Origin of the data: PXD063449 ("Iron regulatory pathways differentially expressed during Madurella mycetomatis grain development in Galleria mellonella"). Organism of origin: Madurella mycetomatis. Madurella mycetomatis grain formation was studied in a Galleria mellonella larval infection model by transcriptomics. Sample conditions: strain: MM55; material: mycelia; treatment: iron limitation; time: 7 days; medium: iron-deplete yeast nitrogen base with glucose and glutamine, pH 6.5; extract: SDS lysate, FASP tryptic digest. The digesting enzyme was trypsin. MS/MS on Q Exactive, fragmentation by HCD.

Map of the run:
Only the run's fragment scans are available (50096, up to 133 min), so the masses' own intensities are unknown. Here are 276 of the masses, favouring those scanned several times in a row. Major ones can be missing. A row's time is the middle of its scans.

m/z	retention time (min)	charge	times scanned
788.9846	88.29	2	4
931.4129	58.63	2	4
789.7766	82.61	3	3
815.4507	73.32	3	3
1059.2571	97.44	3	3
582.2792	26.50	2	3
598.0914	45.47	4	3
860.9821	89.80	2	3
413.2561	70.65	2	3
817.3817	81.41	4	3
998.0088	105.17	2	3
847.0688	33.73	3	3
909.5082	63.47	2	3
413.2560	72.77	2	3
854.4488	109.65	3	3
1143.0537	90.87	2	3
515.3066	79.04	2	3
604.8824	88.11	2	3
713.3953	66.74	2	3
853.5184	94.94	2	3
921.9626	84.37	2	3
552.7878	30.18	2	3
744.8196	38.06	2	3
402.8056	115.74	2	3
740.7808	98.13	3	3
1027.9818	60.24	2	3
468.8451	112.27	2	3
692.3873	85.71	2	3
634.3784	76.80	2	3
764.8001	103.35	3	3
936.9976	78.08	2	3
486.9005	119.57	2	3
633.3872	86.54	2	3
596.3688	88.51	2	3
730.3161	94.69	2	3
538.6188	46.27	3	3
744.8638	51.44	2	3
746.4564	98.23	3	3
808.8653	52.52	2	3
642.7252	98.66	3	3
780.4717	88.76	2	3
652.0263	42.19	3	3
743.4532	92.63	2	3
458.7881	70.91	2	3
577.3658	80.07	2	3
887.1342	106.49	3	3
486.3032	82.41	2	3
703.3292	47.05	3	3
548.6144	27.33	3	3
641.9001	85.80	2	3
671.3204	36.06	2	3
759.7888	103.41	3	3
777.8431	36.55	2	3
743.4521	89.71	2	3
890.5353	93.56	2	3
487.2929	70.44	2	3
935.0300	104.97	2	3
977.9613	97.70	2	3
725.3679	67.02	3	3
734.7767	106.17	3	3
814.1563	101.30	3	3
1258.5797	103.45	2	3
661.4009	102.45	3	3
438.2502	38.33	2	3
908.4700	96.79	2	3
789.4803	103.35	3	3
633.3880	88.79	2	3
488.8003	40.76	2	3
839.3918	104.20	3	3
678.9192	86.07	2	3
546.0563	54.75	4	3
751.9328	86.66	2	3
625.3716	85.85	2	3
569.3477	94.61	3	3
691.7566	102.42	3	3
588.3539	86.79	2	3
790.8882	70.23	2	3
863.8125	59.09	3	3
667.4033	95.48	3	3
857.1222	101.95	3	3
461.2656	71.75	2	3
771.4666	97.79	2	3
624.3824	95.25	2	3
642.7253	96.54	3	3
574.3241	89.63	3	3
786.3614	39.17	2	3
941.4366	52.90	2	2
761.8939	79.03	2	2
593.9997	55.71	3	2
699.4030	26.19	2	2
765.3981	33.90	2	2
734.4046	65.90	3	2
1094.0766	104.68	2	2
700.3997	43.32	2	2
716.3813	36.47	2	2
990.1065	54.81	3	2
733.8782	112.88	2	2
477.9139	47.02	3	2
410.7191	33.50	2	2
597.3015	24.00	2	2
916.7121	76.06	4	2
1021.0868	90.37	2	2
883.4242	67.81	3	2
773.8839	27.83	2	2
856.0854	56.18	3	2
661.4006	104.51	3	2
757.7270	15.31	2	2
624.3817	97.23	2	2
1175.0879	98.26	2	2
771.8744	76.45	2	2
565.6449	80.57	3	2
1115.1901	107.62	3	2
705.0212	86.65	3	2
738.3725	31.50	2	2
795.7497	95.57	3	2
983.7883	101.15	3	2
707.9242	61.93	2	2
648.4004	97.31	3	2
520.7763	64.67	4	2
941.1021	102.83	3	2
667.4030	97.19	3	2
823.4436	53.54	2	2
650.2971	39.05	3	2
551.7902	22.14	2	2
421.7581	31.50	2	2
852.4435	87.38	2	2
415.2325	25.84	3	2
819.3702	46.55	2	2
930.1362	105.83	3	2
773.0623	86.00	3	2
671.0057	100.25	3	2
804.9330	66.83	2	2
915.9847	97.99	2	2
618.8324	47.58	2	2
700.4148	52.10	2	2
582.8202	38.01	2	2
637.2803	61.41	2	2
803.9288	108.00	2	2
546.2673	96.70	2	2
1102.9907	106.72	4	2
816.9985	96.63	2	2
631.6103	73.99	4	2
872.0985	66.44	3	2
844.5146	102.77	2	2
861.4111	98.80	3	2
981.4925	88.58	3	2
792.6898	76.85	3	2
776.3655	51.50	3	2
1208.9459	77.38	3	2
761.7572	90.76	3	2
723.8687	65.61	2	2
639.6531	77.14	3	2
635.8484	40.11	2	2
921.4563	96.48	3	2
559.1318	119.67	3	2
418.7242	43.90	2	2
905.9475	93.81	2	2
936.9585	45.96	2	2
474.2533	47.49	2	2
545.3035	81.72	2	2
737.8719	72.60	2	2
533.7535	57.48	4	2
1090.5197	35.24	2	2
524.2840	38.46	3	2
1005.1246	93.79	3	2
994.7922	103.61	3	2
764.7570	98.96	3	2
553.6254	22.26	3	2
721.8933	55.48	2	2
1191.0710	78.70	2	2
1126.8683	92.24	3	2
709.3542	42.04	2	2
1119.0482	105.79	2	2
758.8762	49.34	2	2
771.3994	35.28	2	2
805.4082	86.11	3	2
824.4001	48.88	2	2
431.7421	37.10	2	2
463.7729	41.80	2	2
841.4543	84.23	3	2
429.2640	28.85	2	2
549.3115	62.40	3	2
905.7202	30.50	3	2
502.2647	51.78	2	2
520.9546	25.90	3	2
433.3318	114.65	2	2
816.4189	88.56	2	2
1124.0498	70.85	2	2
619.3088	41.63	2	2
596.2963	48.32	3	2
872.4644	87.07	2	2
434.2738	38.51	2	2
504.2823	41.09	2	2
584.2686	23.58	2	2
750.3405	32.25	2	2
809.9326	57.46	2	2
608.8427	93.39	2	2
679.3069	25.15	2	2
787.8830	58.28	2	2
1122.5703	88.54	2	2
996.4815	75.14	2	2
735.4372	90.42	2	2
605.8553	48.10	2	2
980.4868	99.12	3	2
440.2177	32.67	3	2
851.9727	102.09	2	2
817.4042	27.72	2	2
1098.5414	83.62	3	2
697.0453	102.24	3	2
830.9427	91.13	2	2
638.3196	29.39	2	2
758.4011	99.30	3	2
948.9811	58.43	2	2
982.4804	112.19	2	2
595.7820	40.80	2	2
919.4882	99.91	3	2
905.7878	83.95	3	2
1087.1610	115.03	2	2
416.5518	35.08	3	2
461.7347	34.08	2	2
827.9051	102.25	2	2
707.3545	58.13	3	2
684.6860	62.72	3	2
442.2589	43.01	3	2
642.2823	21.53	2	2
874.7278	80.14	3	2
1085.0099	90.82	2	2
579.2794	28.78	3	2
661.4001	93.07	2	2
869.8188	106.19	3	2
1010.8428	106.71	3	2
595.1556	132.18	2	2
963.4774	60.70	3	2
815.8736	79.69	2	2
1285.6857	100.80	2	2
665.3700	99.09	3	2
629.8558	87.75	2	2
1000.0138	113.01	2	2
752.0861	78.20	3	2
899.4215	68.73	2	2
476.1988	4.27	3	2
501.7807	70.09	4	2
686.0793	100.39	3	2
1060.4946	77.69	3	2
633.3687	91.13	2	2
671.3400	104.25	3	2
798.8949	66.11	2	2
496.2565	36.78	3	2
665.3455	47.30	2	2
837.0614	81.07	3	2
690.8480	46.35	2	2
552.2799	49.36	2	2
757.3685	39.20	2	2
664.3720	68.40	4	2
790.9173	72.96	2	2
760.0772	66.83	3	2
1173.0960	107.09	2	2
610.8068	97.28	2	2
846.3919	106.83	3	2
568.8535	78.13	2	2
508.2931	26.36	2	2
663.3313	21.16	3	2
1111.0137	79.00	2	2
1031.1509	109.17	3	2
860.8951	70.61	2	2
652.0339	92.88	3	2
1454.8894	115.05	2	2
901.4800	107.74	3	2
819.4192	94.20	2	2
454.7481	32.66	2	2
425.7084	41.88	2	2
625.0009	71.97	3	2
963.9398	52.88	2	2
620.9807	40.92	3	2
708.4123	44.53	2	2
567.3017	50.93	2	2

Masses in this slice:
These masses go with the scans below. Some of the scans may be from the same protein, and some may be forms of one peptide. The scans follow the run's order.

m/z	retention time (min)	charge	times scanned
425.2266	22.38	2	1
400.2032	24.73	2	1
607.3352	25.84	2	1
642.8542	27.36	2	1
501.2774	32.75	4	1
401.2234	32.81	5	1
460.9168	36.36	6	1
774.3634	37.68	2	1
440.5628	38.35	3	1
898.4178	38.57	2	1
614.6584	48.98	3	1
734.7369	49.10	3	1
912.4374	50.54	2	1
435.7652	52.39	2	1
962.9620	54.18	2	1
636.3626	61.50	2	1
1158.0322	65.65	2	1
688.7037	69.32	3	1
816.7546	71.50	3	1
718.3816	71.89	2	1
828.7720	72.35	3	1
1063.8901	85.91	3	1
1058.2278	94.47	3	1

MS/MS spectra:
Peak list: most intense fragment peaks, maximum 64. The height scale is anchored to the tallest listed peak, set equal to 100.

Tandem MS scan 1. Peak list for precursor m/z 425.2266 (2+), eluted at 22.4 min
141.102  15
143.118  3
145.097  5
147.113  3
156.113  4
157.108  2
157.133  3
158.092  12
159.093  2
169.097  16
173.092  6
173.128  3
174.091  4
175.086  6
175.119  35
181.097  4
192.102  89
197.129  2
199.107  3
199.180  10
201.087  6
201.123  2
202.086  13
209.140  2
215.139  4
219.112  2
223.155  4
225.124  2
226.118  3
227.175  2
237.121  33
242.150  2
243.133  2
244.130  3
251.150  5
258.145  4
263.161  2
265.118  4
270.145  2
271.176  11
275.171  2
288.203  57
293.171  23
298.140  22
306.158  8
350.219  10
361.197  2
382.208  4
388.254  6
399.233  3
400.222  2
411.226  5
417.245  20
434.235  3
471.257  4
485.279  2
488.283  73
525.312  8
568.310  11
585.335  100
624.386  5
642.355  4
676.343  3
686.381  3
Fragment matches: 175.119 -> y_1 +R, 288.203 -> y_2 +L, 417.245 -> y_3 +E, 488.283 -> y_4 +A, 585.335 -> y_5 +P, 293.171 -> y_5++, 686.381 -> y_6 +T, 265.118 -> b_2 +YT, 157.108 -> y_1-H2O, 158.092 -> y_1-NH3, 271.176 -> y_2-NH3, 399.233 -> y_3-H2O, 400.222 -> y_3-NH3, 471.257 -> y_4-NH3, 568.310 -> y_5-NH3, 237.121 -> a_2, 141.102 -> int(PA-CO), 169.097 -> int(PA), 173.092 -> int(AE-CO), 181.097 -> int(TP-H2O), 199.107 -> int(TP), 201.087 -> int(AE), 215.139 -> int(EL-CO), 225.124 -> int(EL-H2O), 243.133 -> int(EL), 270.145 -> int(TPA), 298.140 -> int(PAE), 411.226 -> int(PAEL), 159.093 -> y_1-NH3 M+1
Match: YTPAELR [99%]

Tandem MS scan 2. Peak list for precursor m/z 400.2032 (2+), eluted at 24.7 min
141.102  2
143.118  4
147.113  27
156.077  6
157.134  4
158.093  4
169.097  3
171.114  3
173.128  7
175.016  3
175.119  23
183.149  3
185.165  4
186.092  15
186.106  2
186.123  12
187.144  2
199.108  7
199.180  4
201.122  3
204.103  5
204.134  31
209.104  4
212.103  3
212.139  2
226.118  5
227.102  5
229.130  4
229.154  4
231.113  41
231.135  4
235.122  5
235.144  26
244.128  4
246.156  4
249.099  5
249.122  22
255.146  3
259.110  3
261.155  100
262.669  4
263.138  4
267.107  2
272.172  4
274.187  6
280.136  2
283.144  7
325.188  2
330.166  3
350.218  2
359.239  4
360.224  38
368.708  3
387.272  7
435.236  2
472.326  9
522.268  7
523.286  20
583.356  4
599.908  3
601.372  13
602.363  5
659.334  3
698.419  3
Fragment matches: 147.113 -> y_1 +K, 204.134 -> y_2 +G, 261.155 -> y_3 +G, 360.224 -> y_4 +V, 523.286 -> y_5 +Y, 186.123 -> y_2-H2O, 244.128 -> y_3-NH3, 259.110 -> b_2-H2O, 249.122 -> a_2, 235.144 -> int(YV-CO), 263.138 -> int(YV)
Match: EFYVGGK [90%]

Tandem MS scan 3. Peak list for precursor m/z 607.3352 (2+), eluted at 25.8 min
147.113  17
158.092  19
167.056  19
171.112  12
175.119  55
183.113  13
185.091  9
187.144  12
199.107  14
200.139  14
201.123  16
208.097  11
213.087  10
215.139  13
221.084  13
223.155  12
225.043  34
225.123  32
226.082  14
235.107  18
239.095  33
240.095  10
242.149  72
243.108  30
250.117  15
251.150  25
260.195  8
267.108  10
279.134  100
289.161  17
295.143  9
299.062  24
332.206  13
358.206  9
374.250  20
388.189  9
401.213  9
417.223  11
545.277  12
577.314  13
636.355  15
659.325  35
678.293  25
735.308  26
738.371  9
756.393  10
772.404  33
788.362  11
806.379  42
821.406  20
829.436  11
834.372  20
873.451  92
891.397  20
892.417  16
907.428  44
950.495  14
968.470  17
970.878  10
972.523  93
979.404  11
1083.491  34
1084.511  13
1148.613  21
Fragment matches: 175.119 -> y_1 +R, 289.161 -> y_3 +GG, 417.223 -> y_4 +Q, 545.277 -> y_5 +Q, 659.325 -> y_6 +N, 772.404 -> y_7 +L, 873.451 -> y_8 +T, 972.523 -> y_9 +V, 242.149 -> b_2 +LQ, 158.092 -> y_1-NH3, 225.123 -> b_2-NH3, 243.108 -> int(QGG)
Match: LQVTLNQQGGR [99%]

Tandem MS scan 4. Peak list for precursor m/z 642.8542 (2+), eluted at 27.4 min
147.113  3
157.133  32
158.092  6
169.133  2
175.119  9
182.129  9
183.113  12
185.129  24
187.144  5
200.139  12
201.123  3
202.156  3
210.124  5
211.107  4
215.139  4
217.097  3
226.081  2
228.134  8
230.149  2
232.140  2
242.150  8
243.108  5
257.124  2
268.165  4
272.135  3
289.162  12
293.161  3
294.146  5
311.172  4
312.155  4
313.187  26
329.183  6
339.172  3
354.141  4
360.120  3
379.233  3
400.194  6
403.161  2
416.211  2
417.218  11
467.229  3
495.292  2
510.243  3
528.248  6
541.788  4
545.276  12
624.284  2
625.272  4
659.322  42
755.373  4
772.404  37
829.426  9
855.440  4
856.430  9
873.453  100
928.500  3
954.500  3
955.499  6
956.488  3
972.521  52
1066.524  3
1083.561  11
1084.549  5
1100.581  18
Relative to scan 3, the neutral mass is about 71.04 Da heavier. Recurring here: that scan's y_1, y_3, y_4, y_5, y_6, y_7, y_8 and y_9. Moved by the same mass: that scan's b_2 to 313.187 (b_3 here).
Fragment matches: 175.119 -> y_1 +R, 232.140 -> y_2 +G, 289.162 -> y_3 +G, 417.218 -> y_4 +Q, 545.276 -> y_5 +Q, 659.322 -> y_6 +N, 772.404 -> y_7 +L, 873.453 -> y_8 +T, 972.521 -> y_9 +V, 1100.581 -> y_10 +Q, 185.129 -> b_2 +AL, 313.187 -> b_3 +Q, 158.092 -> y_1-NH3, 272.135 -> y_3-NH3, 400.194 -> y_4-NH3, 528.248 -> y_5-NH3, 755.373 -> y_7-NH3, 855.440 -> y_8-H2O, 856.430 -> y_8-NH3, 955.499 -> y_9-NH3, 1083.561 -> y_10-NH3, 541.788 -> y_10-H2O++, 495.292 -> b_5-H2O, 157.133 -> a_2, 183.113 -> int(VT-H2O), 187.144 -> int(TL-CO), 200.139 -> int(QV-CO), 201.123 -> int(VT), 215.139 -> int(TL), 228.134 -> int(QV), 242.150 -> int(LQ), 243.108 -> int(NQ), 257.124 -> int(QQ), 311.172 -> int(QVT-H2O), 329.183 -> int(QVT)
Match: ALQVTLNQQGGR [99%]

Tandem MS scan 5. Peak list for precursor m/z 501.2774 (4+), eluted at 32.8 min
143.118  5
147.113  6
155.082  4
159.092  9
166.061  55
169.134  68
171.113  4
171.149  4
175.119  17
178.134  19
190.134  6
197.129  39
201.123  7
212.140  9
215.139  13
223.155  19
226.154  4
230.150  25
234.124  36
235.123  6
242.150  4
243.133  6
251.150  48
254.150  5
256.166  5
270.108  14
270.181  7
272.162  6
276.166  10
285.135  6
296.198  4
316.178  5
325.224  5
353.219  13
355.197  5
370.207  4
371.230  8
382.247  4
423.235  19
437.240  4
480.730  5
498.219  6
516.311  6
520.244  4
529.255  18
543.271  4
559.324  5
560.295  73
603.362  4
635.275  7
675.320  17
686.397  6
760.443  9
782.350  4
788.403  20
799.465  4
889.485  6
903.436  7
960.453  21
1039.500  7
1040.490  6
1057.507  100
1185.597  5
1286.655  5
Fragment matches: 175.119 -> y_1 +R, 276.166 -> y_2 +T, 423.235 -> y_3 +F, 560.295 -> y_4 +H, 675.320 -> y_5 +D, 788.403 -> y_6 +I, 903.436 -> y_7 +D, 960.453 -> y_8 +G, 480.730 -> y_8++, 1057.507 -> y_9 +P, 529.255 -> y_9++, 1185.597 -> y_10 +K, 1286.655 -> y_11 +T, 251.150 -> b_2 +IH, 603.362 -> b_6, 543.271 -> y_4-NH3, 1039.500 -> y_9-H2O, 1040.490 -> y_9-NH3, 223.155 -> a_2, 143.118 -> int(GL-CO), 155.082 -> int(PG), 169.134 -> int(PV-CO), 171.113 -> int(GL), 197.129 -> int(PV), 212.140 -> int(TK-H2O), 215.139 -> int(LT), 226.154 -> int(KP), 230.150 -> int(TK), 254.150 -> int(GLT-H2O), 256.166 -> int(VVG), 270.108 -> int(PGD), 270.181 -> int(VGL), 272.162 -> int(GLT), 285.135 -> int(HF), 296.198 -> int(PVV), 353.219 -> int(PVVG), 371.230 -> int(VGLT), 498.219 -> int(PGDID), 635.275 -> int(PGDIDH)
Match: IHPVVGLTKPGDIDHFTR [99%]

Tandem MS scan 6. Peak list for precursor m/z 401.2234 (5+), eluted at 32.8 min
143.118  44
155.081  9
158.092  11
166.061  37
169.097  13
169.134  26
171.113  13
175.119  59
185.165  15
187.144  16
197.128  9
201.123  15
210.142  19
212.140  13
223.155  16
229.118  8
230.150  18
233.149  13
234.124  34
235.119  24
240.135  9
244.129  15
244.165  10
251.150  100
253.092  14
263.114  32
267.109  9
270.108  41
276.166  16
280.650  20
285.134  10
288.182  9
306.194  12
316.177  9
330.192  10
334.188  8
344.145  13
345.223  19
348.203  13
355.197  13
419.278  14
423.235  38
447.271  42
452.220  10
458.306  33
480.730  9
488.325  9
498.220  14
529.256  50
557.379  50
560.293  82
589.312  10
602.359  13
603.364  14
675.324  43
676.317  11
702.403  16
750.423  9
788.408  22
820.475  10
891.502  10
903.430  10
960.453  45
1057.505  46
The same neutral mass as scan 5, at another charge and at about the same time. Recurring here: scan 5's y_4, y_5, y_6, y_7, y_8, y_8++, y_9 and y_9++.
Fragment matches: 175.119 -> y_1 +R, 276.166 -> y_2 +T, 423.235 -> y_3 +F, 560.293 -> y_4 +H, 280.650 -> y_4++, 675.324 -> y_5 +D, 788.408 -> y_6 +I, 903.430 -> y_7 +D, 452.220 -> y_7++, 960.453 -> y_8 +G, 480.730 -> y_8++, 1057.505 -> y_9 +P, 529.256 -> y_9++, 251.150 -> b_2 +IH, 348.203 -> b_3 +P, 447.271 -> b_4 +V, 603.364 -> b_6 +VG, 158.092 -> y_1-NH3, 330.192 -> b_3-H2O, 223.155 -> a_2, 419.278 -> a_4, 143.118 -> int(GL-CO), 155.081 -> int(PG), 169.134 -> int(PV-CO), 171.113 -> int(GL), 197.128 -> int(PV), 201.123 -> int(DI-CO), 212.140 -> int(TK-H2O), 229.118 -> int(DI), 230.150 -> int(TK), 235.119 -> int(HP), 253.092 -> int(DH), 270.108 -> int(PGD), 285.134 -> int(HF), 334.188 -> int(HPV), 344.145 -> int(DID), 498.220 -> int(PGDID)
Match: IHPVVGLTKPGDIDHFTR [99%]

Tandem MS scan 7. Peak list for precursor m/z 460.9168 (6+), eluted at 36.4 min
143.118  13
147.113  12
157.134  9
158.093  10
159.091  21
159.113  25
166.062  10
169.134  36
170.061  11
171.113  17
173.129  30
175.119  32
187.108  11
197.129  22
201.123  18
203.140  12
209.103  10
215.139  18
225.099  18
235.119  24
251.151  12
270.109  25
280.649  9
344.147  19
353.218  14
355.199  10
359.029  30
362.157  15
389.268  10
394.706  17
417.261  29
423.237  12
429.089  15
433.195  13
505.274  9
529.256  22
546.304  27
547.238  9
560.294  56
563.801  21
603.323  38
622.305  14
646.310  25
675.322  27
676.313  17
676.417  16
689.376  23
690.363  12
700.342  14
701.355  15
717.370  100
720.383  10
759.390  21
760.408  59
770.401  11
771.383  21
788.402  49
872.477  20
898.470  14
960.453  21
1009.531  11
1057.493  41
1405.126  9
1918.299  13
Against scan 6, this peptide measures about 758.38 Da heavier. Recurring here: that scan's y_3, y_4, y_4++, y_5, y_6, y_8, y_9 and y_9++. Moved by the same mass: scan 6's b_2 to 1009.531 (b_9 here).
Fragment matches: 175.119 -> y_1 +R, 423.237 -> y_3 +FT, 560.294 -> y_4 +H, 280.649 -> y_4++, 675.322 -> y_5 +D, 788.402 -> y_6 +I, 394.706 -> y_6++, 960.453 -> y_8 +GD, 1057.493 -> y_9 +P, 529.256 -> y_9++, 225.099 -> b_2 +SH, 362.157 -> b_3 +H, 433.195 -> b_4 +A, 547.238 -> b_5 +N, 646.310 -> b_6 +V, 759.390 -> b_7 +L, 872.477 -> b_8 +I, 1009.531 -> b_9 +H, 505.274 -> b_9++, 603.323 -> b_11++ +PV, 158.093 -> y_1-NH3, 770.401 -> y_6-H2O, 771.383 -> y_6-NH3, 344.147 -> b_3-H2O, 270.109 -> int(PGD), 353.218 -> int(PVVG)
Match: SHHANVLIHPVVGLTKPGDIDHFTR [99%]

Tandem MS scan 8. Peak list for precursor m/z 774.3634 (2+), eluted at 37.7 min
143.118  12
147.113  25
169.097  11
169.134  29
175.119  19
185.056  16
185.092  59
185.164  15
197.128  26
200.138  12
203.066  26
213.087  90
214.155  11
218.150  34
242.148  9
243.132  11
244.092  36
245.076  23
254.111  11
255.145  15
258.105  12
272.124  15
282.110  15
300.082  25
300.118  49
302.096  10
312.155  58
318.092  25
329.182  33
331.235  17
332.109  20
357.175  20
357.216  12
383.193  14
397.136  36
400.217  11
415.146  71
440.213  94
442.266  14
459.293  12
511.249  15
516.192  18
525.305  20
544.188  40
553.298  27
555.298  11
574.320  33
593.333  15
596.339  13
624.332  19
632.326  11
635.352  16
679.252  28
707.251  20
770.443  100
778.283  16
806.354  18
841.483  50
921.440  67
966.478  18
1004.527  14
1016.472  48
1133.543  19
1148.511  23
Fragment matches: 147.113 -> y_1 +K, 218.150 -> y_2 +A, 331.235 -> y_3 +I, 459.293 -> y_4 +Q, 574.320 -> y_5 +D, 770.443 -> y_7 +PV, 841.483 -> y_8 +A, 213.087 -> b_2 +PD, 300.118 -> b_3 +S, 415.146 -> b_4 +D, 544.188 -> b_5 +E, 707.251 -> b_6 +Y, 778.283 -> b_7 +A, 200.138 -> y_2-H2O, 442.266 -> y_4-NH3, 282.110 -> b_3-H2O, 397.136 -> b_4-H2O, 185.092 -> a_2, 272.124 -> a_3, 516.192 -> a_5, 679.252 -> a_6, 169.097 -> int(AP), 169.134 -> int(PV-CO), 185.056 -> int(DS-H2O), 197.128 -> int(PV), 203.066 -> int(DS), 214.155 -> int(QI-CO), 242.148 -> int(QI), 244.092 -> int(DQ), 245.076 -> int(DE), 300.082 -> int(DSD-H2O), 312.155 -> int(PVD), 318.092 -> int(DSD), 332.109 -> int(SDE), 357.175 -> int(DQI), 383.193 -> int(APVD), 440.213 -> int(PVDQ), 553.298 -> int(PVDQI), 624.332 -> int(PVDQIA)
Match: PDSDEYAPVDQIAK [99%]

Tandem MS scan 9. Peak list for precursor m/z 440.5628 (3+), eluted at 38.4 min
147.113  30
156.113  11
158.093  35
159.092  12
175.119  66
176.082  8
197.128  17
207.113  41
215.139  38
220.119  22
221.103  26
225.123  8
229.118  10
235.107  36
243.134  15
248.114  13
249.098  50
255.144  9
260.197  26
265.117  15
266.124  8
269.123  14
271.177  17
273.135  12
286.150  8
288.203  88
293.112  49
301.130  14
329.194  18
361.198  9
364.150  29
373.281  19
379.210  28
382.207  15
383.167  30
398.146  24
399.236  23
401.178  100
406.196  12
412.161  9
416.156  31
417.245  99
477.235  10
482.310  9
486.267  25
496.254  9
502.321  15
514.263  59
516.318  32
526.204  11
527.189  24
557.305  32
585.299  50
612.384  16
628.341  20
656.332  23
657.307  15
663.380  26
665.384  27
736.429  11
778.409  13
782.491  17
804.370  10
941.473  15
Fragment matches: 175.119 -> y_1 +R, 288.203 -> y_2 +L, 417.245 -> y_3 +E, 516.318 -> y_4 +V, 663.380 -> y_5 +F, 778.409 -> y_6 +D, 941.473 -> y_7 +Y, 379.210 -> b_3 +LQH, 657.307 -> b_5 +YD, 804.370 -> b_6 +F, 158.093 -> y_1-NH3, 271.177 -> y_2-NH3, 399.236 -> y_3-H2O, 225.123 -> b_2-NH3, 361.198 -> b_3-H2O, 416.156 -> int(HYD)
Match: LQHYDFVELR [99%]

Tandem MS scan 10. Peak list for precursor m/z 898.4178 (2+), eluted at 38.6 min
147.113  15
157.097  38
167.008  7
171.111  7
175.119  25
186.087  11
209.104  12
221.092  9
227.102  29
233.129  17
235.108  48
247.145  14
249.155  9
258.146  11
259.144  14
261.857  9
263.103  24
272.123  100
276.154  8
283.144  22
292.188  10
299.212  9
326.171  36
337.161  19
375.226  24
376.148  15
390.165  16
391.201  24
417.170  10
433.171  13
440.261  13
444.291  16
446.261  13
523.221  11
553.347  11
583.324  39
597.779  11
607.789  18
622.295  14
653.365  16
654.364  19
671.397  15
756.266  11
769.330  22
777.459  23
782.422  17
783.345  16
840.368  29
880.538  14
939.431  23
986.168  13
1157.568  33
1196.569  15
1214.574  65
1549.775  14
Fragment matches: 147.113 -> y_1 +K, 276.154 -> y_2 +E, 375.226 -> y_3 +V, 446.261 -> y_4 +A, 583.324 -> y_5 +H, 782.422 -> y_7 +AQ, 1157.568 -> y_10 +PYD, 1214.574 -> y_11 +G, 607.789 -> y_11++, 157.097 -> b_2 +GV, 272.123 -> b_3 +D, 258.146 -> y_2-H2O, 1196.569 -> y_11-H2O, 337.161 -> int(AQH), 376.148 -> int(PYD), 433.171 -> int(GPYD)
Match: GVDFYGPYDAQHAVEK [99%]

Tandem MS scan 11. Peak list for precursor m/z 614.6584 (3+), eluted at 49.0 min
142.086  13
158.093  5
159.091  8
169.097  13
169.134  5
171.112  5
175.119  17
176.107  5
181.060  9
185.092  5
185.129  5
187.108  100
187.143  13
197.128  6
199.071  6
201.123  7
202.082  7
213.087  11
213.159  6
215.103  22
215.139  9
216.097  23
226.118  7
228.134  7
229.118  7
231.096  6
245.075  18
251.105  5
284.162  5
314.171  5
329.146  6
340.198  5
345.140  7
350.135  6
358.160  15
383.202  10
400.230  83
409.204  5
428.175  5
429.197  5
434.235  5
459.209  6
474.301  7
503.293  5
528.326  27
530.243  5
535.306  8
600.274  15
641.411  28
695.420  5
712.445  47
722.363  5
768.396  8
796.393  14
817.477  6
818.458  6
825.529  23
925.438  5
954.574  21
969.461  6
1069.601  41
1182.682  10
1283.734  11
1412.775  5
Fragment matches: 175.119 -> y_1 +R, 400.230 -> y_4 +PGA, 528.326 -> y_5 +K, 641.411 -> y_6 +L, 712.445 -> y_7 +A, 825.529 -> y_8 +L, 954.574 -> y_9 +E, 1069.601 -> y_10 +D, 535.306 -> y_10++, 1182.682 -> y_11 +I, 1283.734 -> y_12 +T, 1412.775 -> y_13 +E, 215.103 -> b_2 +DV, 158.093 -> y_1-NH3, 383.202 -> y_4-NH3, 695.420 -> y_7-NH3, 187.108 -> a_2, 185.129 -> int(LA), 187.143 -> int(TI-CO), 197.128 -> int(TI-H2O), 201.123 -> int(ID-CO), 213.087 -> int(ET-H2O), 215.139 -> int(TI), 216.097 -> int(SQ), 226.118 -> int(PGA), 229.118 -> int(ID), 231.096 -> int(ET), 245.075 -> int(DE), 314.171 -> int(ELA), 345.140 -> int(SQE), 358.160 -> int(IDE), 429.197 -> int(DELA), 459.209 -> int(ETID)
Match: DVSQETIDELALKPGAR [99%]

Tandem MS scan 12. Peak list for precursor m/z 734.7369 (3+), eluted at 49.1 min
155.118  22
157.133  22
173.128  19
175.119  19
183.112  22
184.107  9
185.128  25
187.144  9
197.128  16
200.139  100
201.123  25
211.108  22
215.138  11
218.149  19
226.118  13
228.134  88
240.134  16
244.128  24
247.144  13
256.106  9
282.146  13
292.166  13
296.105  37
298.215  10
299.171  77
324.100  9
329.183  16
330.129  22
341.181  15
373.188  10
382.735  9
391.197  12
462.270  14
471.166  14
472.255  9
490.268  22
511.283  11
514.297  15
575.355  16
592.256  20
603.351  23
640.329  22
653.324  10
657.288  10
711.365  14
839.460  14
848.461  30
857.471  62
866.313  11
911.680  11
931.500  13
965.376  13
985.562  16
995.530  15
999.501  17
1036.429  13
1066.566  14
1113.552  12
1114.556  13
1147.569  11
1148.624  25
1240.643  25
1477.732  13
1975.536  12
Fragment matches: 218.149 -> y_2 +AK, 857.471 -> y_8, 985.562 -> y_9 +K, 1148.624 -> y_10 +Y, 1477.732 -> y_13 +DDV, 228.134 -> b_2 +NL, 299.171 -> b_3 +A, 201.123 -> y_2-NH3, 329.183 -> y_3-H2O, 839.460 -> y_8-H2O, 211.108 -> b_2-NH3, 282.146 -> b_3-NH3, 200.139 -> a_2, 330.129 -> int(VDD), 341.181 -> int(KPD), 511.283 -> int(PDKAV), 640.329 -> int(PDKAVE)
Match: NLAILTVDDVYKPDKAVEAK [90%]

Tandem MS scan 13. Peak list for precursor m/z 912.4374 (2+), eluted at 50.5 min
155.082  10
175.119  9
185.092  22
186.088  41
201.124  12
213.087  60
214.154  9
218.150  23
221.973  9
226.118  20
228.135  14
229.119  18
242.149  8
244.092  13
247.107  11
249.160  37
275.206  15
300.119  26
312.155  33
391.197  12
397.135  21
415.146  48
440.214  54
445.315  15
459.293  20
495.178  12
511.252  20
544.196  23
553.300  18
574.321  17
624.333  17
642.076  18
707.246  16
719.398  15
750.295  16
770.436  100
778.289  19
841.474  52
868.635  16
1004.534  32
Against scan 8, the neutral mass is about 276.15 Da heavier. The peaks in common include that scan's y_2, y_4, y_5, y_7 and y_8.
Fragment matches: 218.150 -> y_2 +AK, 459.293 -> y_4 +QI, 574.321 -> y_5 +D, 770.436 -> y_7 +PV, 841.474 -> y_8 +A, 1004.534 -> y_9 +Y, 201.124 -> y_2-NH3, 249.160 -> a_2, 300.119 -> int(PDS), 312.155 -> int(PVD), 415.146 -> int(PDSD), 440.214 -> int(PVDQ), 553.300 -> int(PVDQI), 624.333 -> int(PVDQIA), 707.246 -> int(PDSDEY)
Match: YLPDSDEYAPVDQIAK [90%]

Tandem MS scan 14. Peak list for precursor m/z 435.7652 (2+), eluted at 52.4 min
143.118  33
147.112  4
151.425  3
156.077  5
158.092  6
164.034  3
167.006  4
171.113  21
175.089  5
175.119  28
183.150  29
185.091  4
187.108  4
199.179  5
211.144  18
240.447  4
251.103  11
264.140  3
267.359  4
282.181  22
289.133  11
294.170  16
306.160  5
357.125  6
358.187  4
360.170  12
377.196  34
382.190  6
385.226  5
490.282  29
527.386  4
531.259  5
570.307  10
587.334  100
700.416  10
Fragment matches: 175.119 -> y_1 +R, 306.160 -> y_2 +M, 377.196 -> y_3 +A, 490.282 -> y_4 +L, 587.334 -> y_5 +P, 294.170 -> y_5++, 700.416 -> y_6 +L, 171.113 -> b_2 +GL, 158.092 -> y_1-NH3, 289.133 -> y_2-NH3, 360.170 -> y_3-NH3, 570.307 -> y_5-NH3, 143.118 -> a_2, 183.150 -> int(LP-CO), 211.144 -> int(LP), 282.181 -> int(PLA)
Match: GLLPLAMR [99%]

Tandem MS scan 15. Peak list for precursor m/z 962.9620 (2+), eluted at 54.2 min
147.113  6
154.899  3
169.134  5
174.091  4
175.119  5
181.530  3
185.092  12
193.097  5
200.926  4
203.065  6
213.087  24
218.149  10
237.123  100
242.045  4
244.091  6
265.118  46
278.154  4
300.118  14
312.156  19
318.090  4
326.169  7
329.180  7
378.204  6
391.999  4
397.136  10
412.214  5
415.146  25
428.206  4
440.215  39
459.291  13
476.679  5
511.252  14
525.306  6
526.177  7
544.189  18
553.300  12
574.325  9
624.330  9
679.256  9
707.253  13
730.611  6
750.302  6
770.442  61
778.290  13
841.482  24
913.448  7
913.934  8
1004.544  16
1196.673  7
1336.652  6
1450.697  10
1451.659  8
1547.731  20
Against scan 13, the neutral mass is about 101.05 Da heavier. The peaks in common include that scan's y_2, y_4, y_5, y_7, y_8 and y_9.
Fragment matches: 147.113 -> y_1 +K, 218.149 -> y_2 +A, 459.291 -> y_4 +QI, 574.325 -> y_5 +D, 770.442 -> y_7 +PV, 841.482 -> y_8 +A, 1004.544 -> y_9 +Y, 1450.697 -> y_13, 1547.731 -> y_14 +P, 265.118 -> b_2 +TY, 378.204 -> b_3 +L, 237.123 -> a_2, 185.092 -> int(PD-CO), 203.065 -> int(DS), 213.087 -> int(PD), 244.091 -> int(DQ), 300.118 -> int(PDS), 312.156 -> int(PVD), 415.146 -> int(PDSD), 440.215 -> int(PVDQ), 544.189 -> int(PDSDE), 553.300 -> int(PVDQI), 707.253 -> int(PDSDEY)
Match: TYLPDSDEYAPVDQIAK [99%]

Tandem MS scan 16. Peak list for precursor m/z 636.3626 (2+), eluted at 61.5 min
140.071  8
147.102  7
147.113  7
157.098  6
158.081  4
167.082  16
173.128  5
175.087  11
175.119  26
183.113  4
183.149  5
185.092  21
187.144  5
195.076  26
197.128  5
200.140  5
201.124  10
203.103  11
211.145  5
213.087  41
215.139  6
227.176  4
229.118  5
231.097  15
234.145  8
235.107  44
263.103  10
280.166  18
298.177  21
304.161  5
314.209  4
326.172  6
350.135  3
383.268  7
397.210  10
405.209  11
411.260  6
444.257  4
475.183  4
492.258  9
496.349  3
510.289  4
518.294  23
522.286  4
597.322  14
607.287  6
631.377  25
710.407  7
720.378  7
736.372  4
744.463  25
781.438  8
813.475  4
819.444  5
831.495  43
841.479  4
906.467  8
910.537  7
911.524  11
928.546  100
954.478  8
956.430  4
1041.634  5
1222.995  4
Fragment matches: 175.119 -> y_1 +R, 304.161 -> y_2 +E, 405.209 -> y_3 +T, 518.294 -> y_4 +L, 631.377 -> y_5 +L, 744.463 -> y_6 +L, 831.495 -> y_7 +S, 928.546 -> y_8 +P, 1041.634 -> y_9 +L, 231.097 -> b_2 +ET, 813.475 -> y_7-H2O, 910.537 -> y_8-H2O, 911.524 -> y_8-NH3, 213.087 -> b_2-H2O, 326.172 -> b_3-H2O, 203.103 -> a_2, 157.098 -> int(PS-CO), 167.082 -> int(PS-H2O), 173.128 -> int(SL-CO), 183.113 -> int(SL-H2O), 183.149 -> int(LP-CO), 185.092 -> int(PS), 187.144 -> int(TL-CO), 197.128 -> int(TL-H2O), 201.124 -> int(SL), 211.145 -> int(LP), 215.139 -> int(TL), 227.176 -> int(LL), 280.166 -> int(LPS-H2O), 298.177 -> int(LPS), 314.209 -> int(SLL), 411.260 -> int(LPSL)
Match: ETLPSLLLTER [99%]

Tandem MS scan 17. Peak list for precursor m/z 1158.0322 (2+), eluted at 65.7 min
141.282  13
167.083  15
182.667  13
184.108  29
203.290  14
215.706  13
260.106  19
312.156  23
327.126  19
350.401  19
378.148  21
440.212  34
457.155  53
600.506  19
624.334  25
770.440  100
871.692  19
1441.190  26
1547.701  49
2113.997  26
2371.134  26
Fragment matches: 770.440 -> y_7, 1547.701 -> y_14, 260.106 -> b_2 +QM, 312.156 -> int(PVD), 440.212 -> int(PVDQ), 624.334 -> int(PVDQIA)
Match: QMMTYLPDSDEYAPVDQIAK [60%]

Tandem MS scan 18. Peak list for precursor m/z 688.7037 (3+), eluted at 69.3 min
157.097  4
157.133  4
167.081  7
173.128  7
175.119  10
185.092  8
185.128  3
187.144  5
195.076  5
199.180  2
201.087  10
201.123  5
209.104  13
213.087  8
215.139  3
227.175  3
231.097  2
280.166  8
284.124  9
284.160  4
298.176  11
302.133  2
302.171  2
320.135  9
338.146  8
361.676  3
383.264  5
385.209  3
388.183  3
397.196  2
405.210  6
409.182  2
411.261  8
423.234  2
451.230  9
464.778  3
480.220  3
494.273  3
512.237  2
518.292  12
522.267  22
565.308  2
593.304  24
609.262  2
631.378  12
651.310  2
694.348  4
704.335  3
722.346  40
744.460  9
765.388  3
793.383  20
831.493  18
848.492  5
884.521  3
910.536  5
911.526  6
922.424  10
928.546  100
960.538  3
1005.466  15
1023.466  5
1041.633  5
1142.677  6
Against scan 16, this peptide measures about 792.38 Da heavier. The peaks in common include scan 16's y_1, y_3, y_4, y_5, y_6, y_7, y_8 and y_9. Moved by the same mass: scan 16's b_2 to 1023.466 (b_10 here).
Fragment matches: 175.119 -> y_1 +R, 405.210 -> y_3 +TE, 518.292 -> y_4 +L, 631.378 -> y_5 +L, 744.460 -> y_6 +L, 831.493 -> y_7 +S, 928.546 -> y_8 +P, 464.778 -> y_8++, 1041.633 -> y_9 +L, 1142.677 -> y_10 +T, 209.104 -> b_2 +HA, 338.146 -> b_3 +E, 451.230 -> b_4 +L, 522.267 -> b_5 +A, 593.304 -> b_6 +A, 722.346 -> b_7 +E, 361.676 -> b_7++, 793.383 -> b_8 +A, 397.196 -> b_8++, 922.424 -> b_9 +E, 1023.466 -> b_10 +T, 512.237 -> b_10++, 388.183 -> y_3-NH3, 910.536 -> y_8-H2O, 911.526 -> y_8-NH3, 320.135 -> b_3-H2O, 704.335 -> b_7-H2O, 1005.466 -> b_10-H2O, 423.234 -> a_4, 494.273 -> a_5, 565.308 -> a_6, 694.348 -> a_7, 765.388 -> a_8, 157.097 -> int(PS-CO), 157.133 -> int(LA-CO), 167.081 -> int(PS-H2O), 173.128 -> int(SL-CO), 185.092 -> int(PS), 185.128 -> int(LA), 187.144 -> int(TL-CO), 199.180 -> int(LL-CO), 201.087 -> int(AE), 201.123 -> int(SL), 213.087 -> int(ET-H2O), 215.139 -> int(TL), 227.175 -> int(LL), 231.097 -> int(ET), 280.166 -> int(LPS-H2O), 284.124 -> int(AET-H2O), 298.176 -> int(LPS), 302.133 -> int(AET), 385.209 -> int(AELA), 411.261 -> int(LPSL)
Match: HAELAAEAETLPSLLLTER [99%]

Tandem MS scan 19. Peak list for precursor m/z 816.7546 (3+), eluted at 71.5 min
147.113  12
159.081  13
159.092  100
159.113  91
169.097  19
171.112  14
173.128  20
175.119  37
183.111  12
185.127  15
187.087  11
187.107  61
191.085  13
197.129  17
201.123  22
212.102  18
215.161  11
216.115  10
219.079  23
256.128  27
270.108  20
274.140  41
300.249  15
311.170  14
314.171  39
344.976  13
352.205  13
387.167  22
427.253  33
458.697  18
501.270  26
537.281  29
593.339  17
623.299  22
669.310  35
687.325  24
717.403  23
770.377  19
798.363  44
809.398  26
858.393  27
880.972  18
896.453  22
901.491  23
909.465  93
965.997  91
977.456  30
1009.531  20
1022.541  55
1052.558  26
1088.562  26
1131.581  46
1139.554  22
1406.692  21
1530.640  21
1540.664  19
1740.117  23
Fragment matches: 175.119 -> y_1 +R, 593.339 -> y_5, 896.453 -> y_8 +SSE, 1009.531 -> y_9 +L, 909.465 -> y_16++, 965.997 -> y_17++ +L, 1022.541 -> y_18++ +L, 1131.581 -> y_20++ +SM, 187.107 -> b_2 +SV, 274.140 -> b_3 +S, 169.097 -> b_2-H2O, 256.128 -> b_3-H2O, 387.167 -> b_4-H2O, 159.113 -> a_2
Match: SVSMLLGETVRHELSSELGFTR [90%]

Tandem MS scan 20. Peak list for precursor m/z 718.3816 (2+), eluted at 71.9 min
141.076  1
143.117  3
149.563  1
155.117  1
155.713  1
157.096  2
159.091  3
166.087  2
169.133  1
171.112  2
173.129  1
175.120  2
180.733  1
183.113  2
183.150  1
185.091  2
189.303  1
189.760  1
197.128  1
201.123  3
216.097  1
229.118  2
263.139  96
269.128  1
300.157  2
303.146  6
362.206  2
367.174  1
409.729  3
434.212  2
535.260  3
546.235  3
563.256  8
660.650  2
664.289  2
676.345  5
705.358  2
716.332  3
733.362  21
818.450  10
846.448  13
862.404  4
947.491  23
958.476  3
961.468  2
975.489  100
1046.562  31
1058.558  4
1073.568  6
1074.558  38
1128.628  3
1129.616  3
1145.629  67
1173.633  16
Fragment matches: 166.087 -> y_1 +F, 263.139 -> y_2 +P, 362.206 -> y_3 +V, 434.212 -> b_3 +YRN, 563.256 -> b_4 +E, 676.345 -> b_5 +L, 733.362 -> b_6 +G, 846.448 -> b_7 +I, 975.489 -> b_8 +E, 1074.558 -> b_9 +V, 1173.633 -> b_10 +V, 303.146 -> b_2-NH3, 546.235 -> b_4-NH3, 716.332 -> b_6-NH3, 958.476 -> b_8-NH3, 535.260 -> a_4, 818.450 -> a_7, 947.491 -> a_8, 1046.562 -> a_9, 1145.629 -> a_10, 143.117 -> int(LG-CO), 169.133 -> int(VP-CO), 171.112 -> int(LG), 197.128 -> int(VP), 201.123 -> int(EV-CO), 229.118 -> int(EV), 300.157 -> int(ELG)
Match: YRNELGIEVVPF [99%]

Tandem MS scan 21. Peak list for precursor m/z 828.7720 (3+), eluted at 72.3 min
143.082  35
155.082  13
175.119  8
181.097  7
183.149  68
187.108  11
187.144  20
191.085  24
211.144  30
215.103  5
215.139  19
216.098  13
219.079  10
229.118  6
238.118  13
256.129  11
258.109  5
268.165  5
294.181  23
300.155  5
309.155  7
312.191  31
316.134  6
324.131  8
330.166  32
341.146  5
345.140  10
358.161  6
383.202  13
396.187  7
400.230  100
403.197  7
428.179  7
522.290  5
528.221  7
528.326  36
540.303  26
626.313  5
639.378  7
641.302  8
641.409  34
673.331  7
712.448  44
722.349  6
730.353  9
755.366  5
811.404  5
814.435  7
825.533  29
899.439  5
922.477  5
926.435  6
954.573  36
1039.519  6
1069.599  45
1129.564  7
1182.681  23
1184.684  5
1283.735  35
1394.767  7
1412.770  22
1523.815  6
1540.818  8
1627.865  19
Against scan 11, this peptide measures about 642.34 Da heavier. The peaks in common include that scan's y_6, y_7, y_8, y_9, y_10, y_11, y_12 and y_13.
Fragment matches: 175.119 -> y_1 +R, 400.230 -> y_4 +PGA, 528.326 -> y_5 +K, 641.409 -> y_6 +L, 712.448 -> y_7 +A, 825.533 -> y_8 +L, 954.573 -> y_9 +E, 1069.599 -> y_10 +D, 1182.681 -> y_11 +I, 1283.735 -> y_12 +T, 1412.770 -> y_13 +E, 1540.818 -> y_14 +Q, 1627.865 -> y_15 +S, 814.435 -> y_15++, 219.079 -> b_2 +SM, 316.134 -> b_3 +P, 383.202 -> y_4-NH3, 1394.767 -> y_13-H2O, 1523.815 -> y_14-NH3, 191.085 -> a_2, 155.082 -> int(PG), 183.149 -> int(PI-CO), 187.108 -> int(VS), 187.144 -> int(IT-CO), 211.144 -> int(PI), 215.103 -> int(DV), 215.139 -> int(IT), 216.098 -> int(SQ), 229.118 -> int(LD), 258.109 -> int(QE), 294.181 -> int(PIT-H2O), 312.191 -> int(PIT), 330.166 -> int(TLD), 345.140 -> int(SQE), 358.161 -> int(IDE), 540.303 -> int(PITLD)
Match: SMPITLDVSQETIDELALKPGAR [99%]

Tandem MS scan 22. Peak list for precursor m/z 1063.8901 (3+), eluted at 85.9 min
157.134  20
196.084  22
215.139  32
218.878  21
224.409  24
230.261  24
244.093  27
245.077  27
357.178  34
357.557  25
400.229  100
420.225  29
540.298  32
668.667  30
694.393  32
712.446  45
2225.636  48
Fragment matches: 400.229 -> y_4, 712.446 -> y_7 +ALK, 357.178 -> b_4, 157.134 -> a_2, 244.093 -> int(ADG)
Match: LADGALFSM[+15.9949]PITLDVSQETIDELALKPGAR at M+2 [60%]

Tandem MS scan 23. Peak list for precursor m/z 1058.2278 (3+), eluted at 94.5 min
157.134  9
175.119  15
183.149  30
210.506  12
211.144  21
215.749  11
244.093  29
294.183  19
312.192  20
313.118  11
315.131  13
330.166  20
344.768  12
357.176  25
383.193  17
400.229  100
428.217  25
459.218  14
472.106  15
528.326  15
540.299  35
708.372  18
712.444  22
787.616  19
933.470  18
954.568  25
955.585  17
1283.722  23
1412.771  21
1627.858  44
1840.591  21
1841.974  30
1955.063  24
Fragment matches: 175.119 -> y_1 +R, 400.229 -> y_4 +PGA, 528.326 -> y_5 +K, 712.444 -> y_7 +AL, 954.568 -> y_9 +EL, 1283.722 -> y_12 +TID, 1412.771 -> y_13 +E, 1627.858 -> y_15 +SQ, 1841.974 -> y_17 +DV, 1955.063 -> y_18 +L, 357.176 -> b_4, 428.217 -> b_5 +A, 157.134 -> a_2, 183.149 -> int(PI-CO), 211.144 -> int(PI), 244.093 -> int(ADG), 294.183 -> int(PIT-H2O), 312.192 -> int(PIT), 315.131 -> int(ADGA), 330.166 -> int(TLD), 540.299 -> int(PITLD)
Match: LADGALFSMPITLDVSQETIDELALKPGAR at M+1 [90%]

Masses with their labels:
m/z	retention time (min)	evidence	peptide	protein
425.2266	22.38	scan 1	YTPAELR	MET3
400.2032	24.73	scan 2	EFYVGGK	MET3
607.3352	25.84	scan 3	LQVTLNQQGGR	MET3
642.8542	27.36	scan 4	ALQVTLNQQGGR	MET3
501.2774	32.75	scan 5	IHPVVGLTKPGDIDHFTR	MET3
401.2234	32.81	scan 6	IHPVVGLTKPGDIDHFTR	MET3
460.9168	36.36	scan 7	SHHANVLIHPVVGLTKPGDIDHFTR	MET3
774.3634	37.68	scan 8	PDSDEYAPVDQIAK	MET3
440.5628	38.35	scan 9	LQHYDFVELR	MET3
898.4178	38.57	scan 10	GVDFYGPYDAQHAVEK	MET3
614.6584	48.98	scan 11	DVSQETIDELALKPGAR	MET3
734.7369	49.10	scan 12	NLAILTVDDVYKPDKAVEAK	MET3
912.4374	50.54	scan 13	YLPDSDEYAPVDQIAK	MET3
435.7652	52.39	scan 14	GLLPLAMR	MET3
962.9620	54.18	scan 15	TYLPDSDEYAPVDQIAK	MET3
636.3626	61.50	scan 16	ETLPSLLLTER	MET3
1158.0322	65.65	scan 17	QMMTYLPDSDEYAPVDQIAK (uncertain)	MET3, if the peptide is right
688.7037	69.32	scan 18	HAELAAEAETLPSLLLTER	MET3
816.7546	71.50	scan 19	SVSMLLGETVRHELSSELGFTR	MET3
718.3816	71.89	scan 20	YRNELGIEVVPF	MET3
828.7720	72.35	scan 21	SMPITLDVSQETIDELALKPGAR	MET3
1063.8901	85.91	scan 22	LADGALFSM[+15.9949]PITLDVSQETIDELALKPGAR at M+2 (uncertain)	MET3, if the peptide is right
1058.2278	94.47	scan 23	LADGALFSMPITLDVSQETIDELALKPGAR at M+1	MET3

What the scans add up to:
- Scans 1, 2, 3, 4, 5, 6, 7, 8, 9, 10, 11, 12, 13, 14, 15, 16, 18, 19, 20, 21 and 23: 20 peptides of Sulfate adenylyltransferase (MET3, A0A175WGJ7). These scans cover residues 21-39, 73-102, 113-132, 153-159, 166-182, 216-240, 259-266, 303-330, 334-350 and 415-448 of its 573 residues. Scans 17 and 22 may belong here too.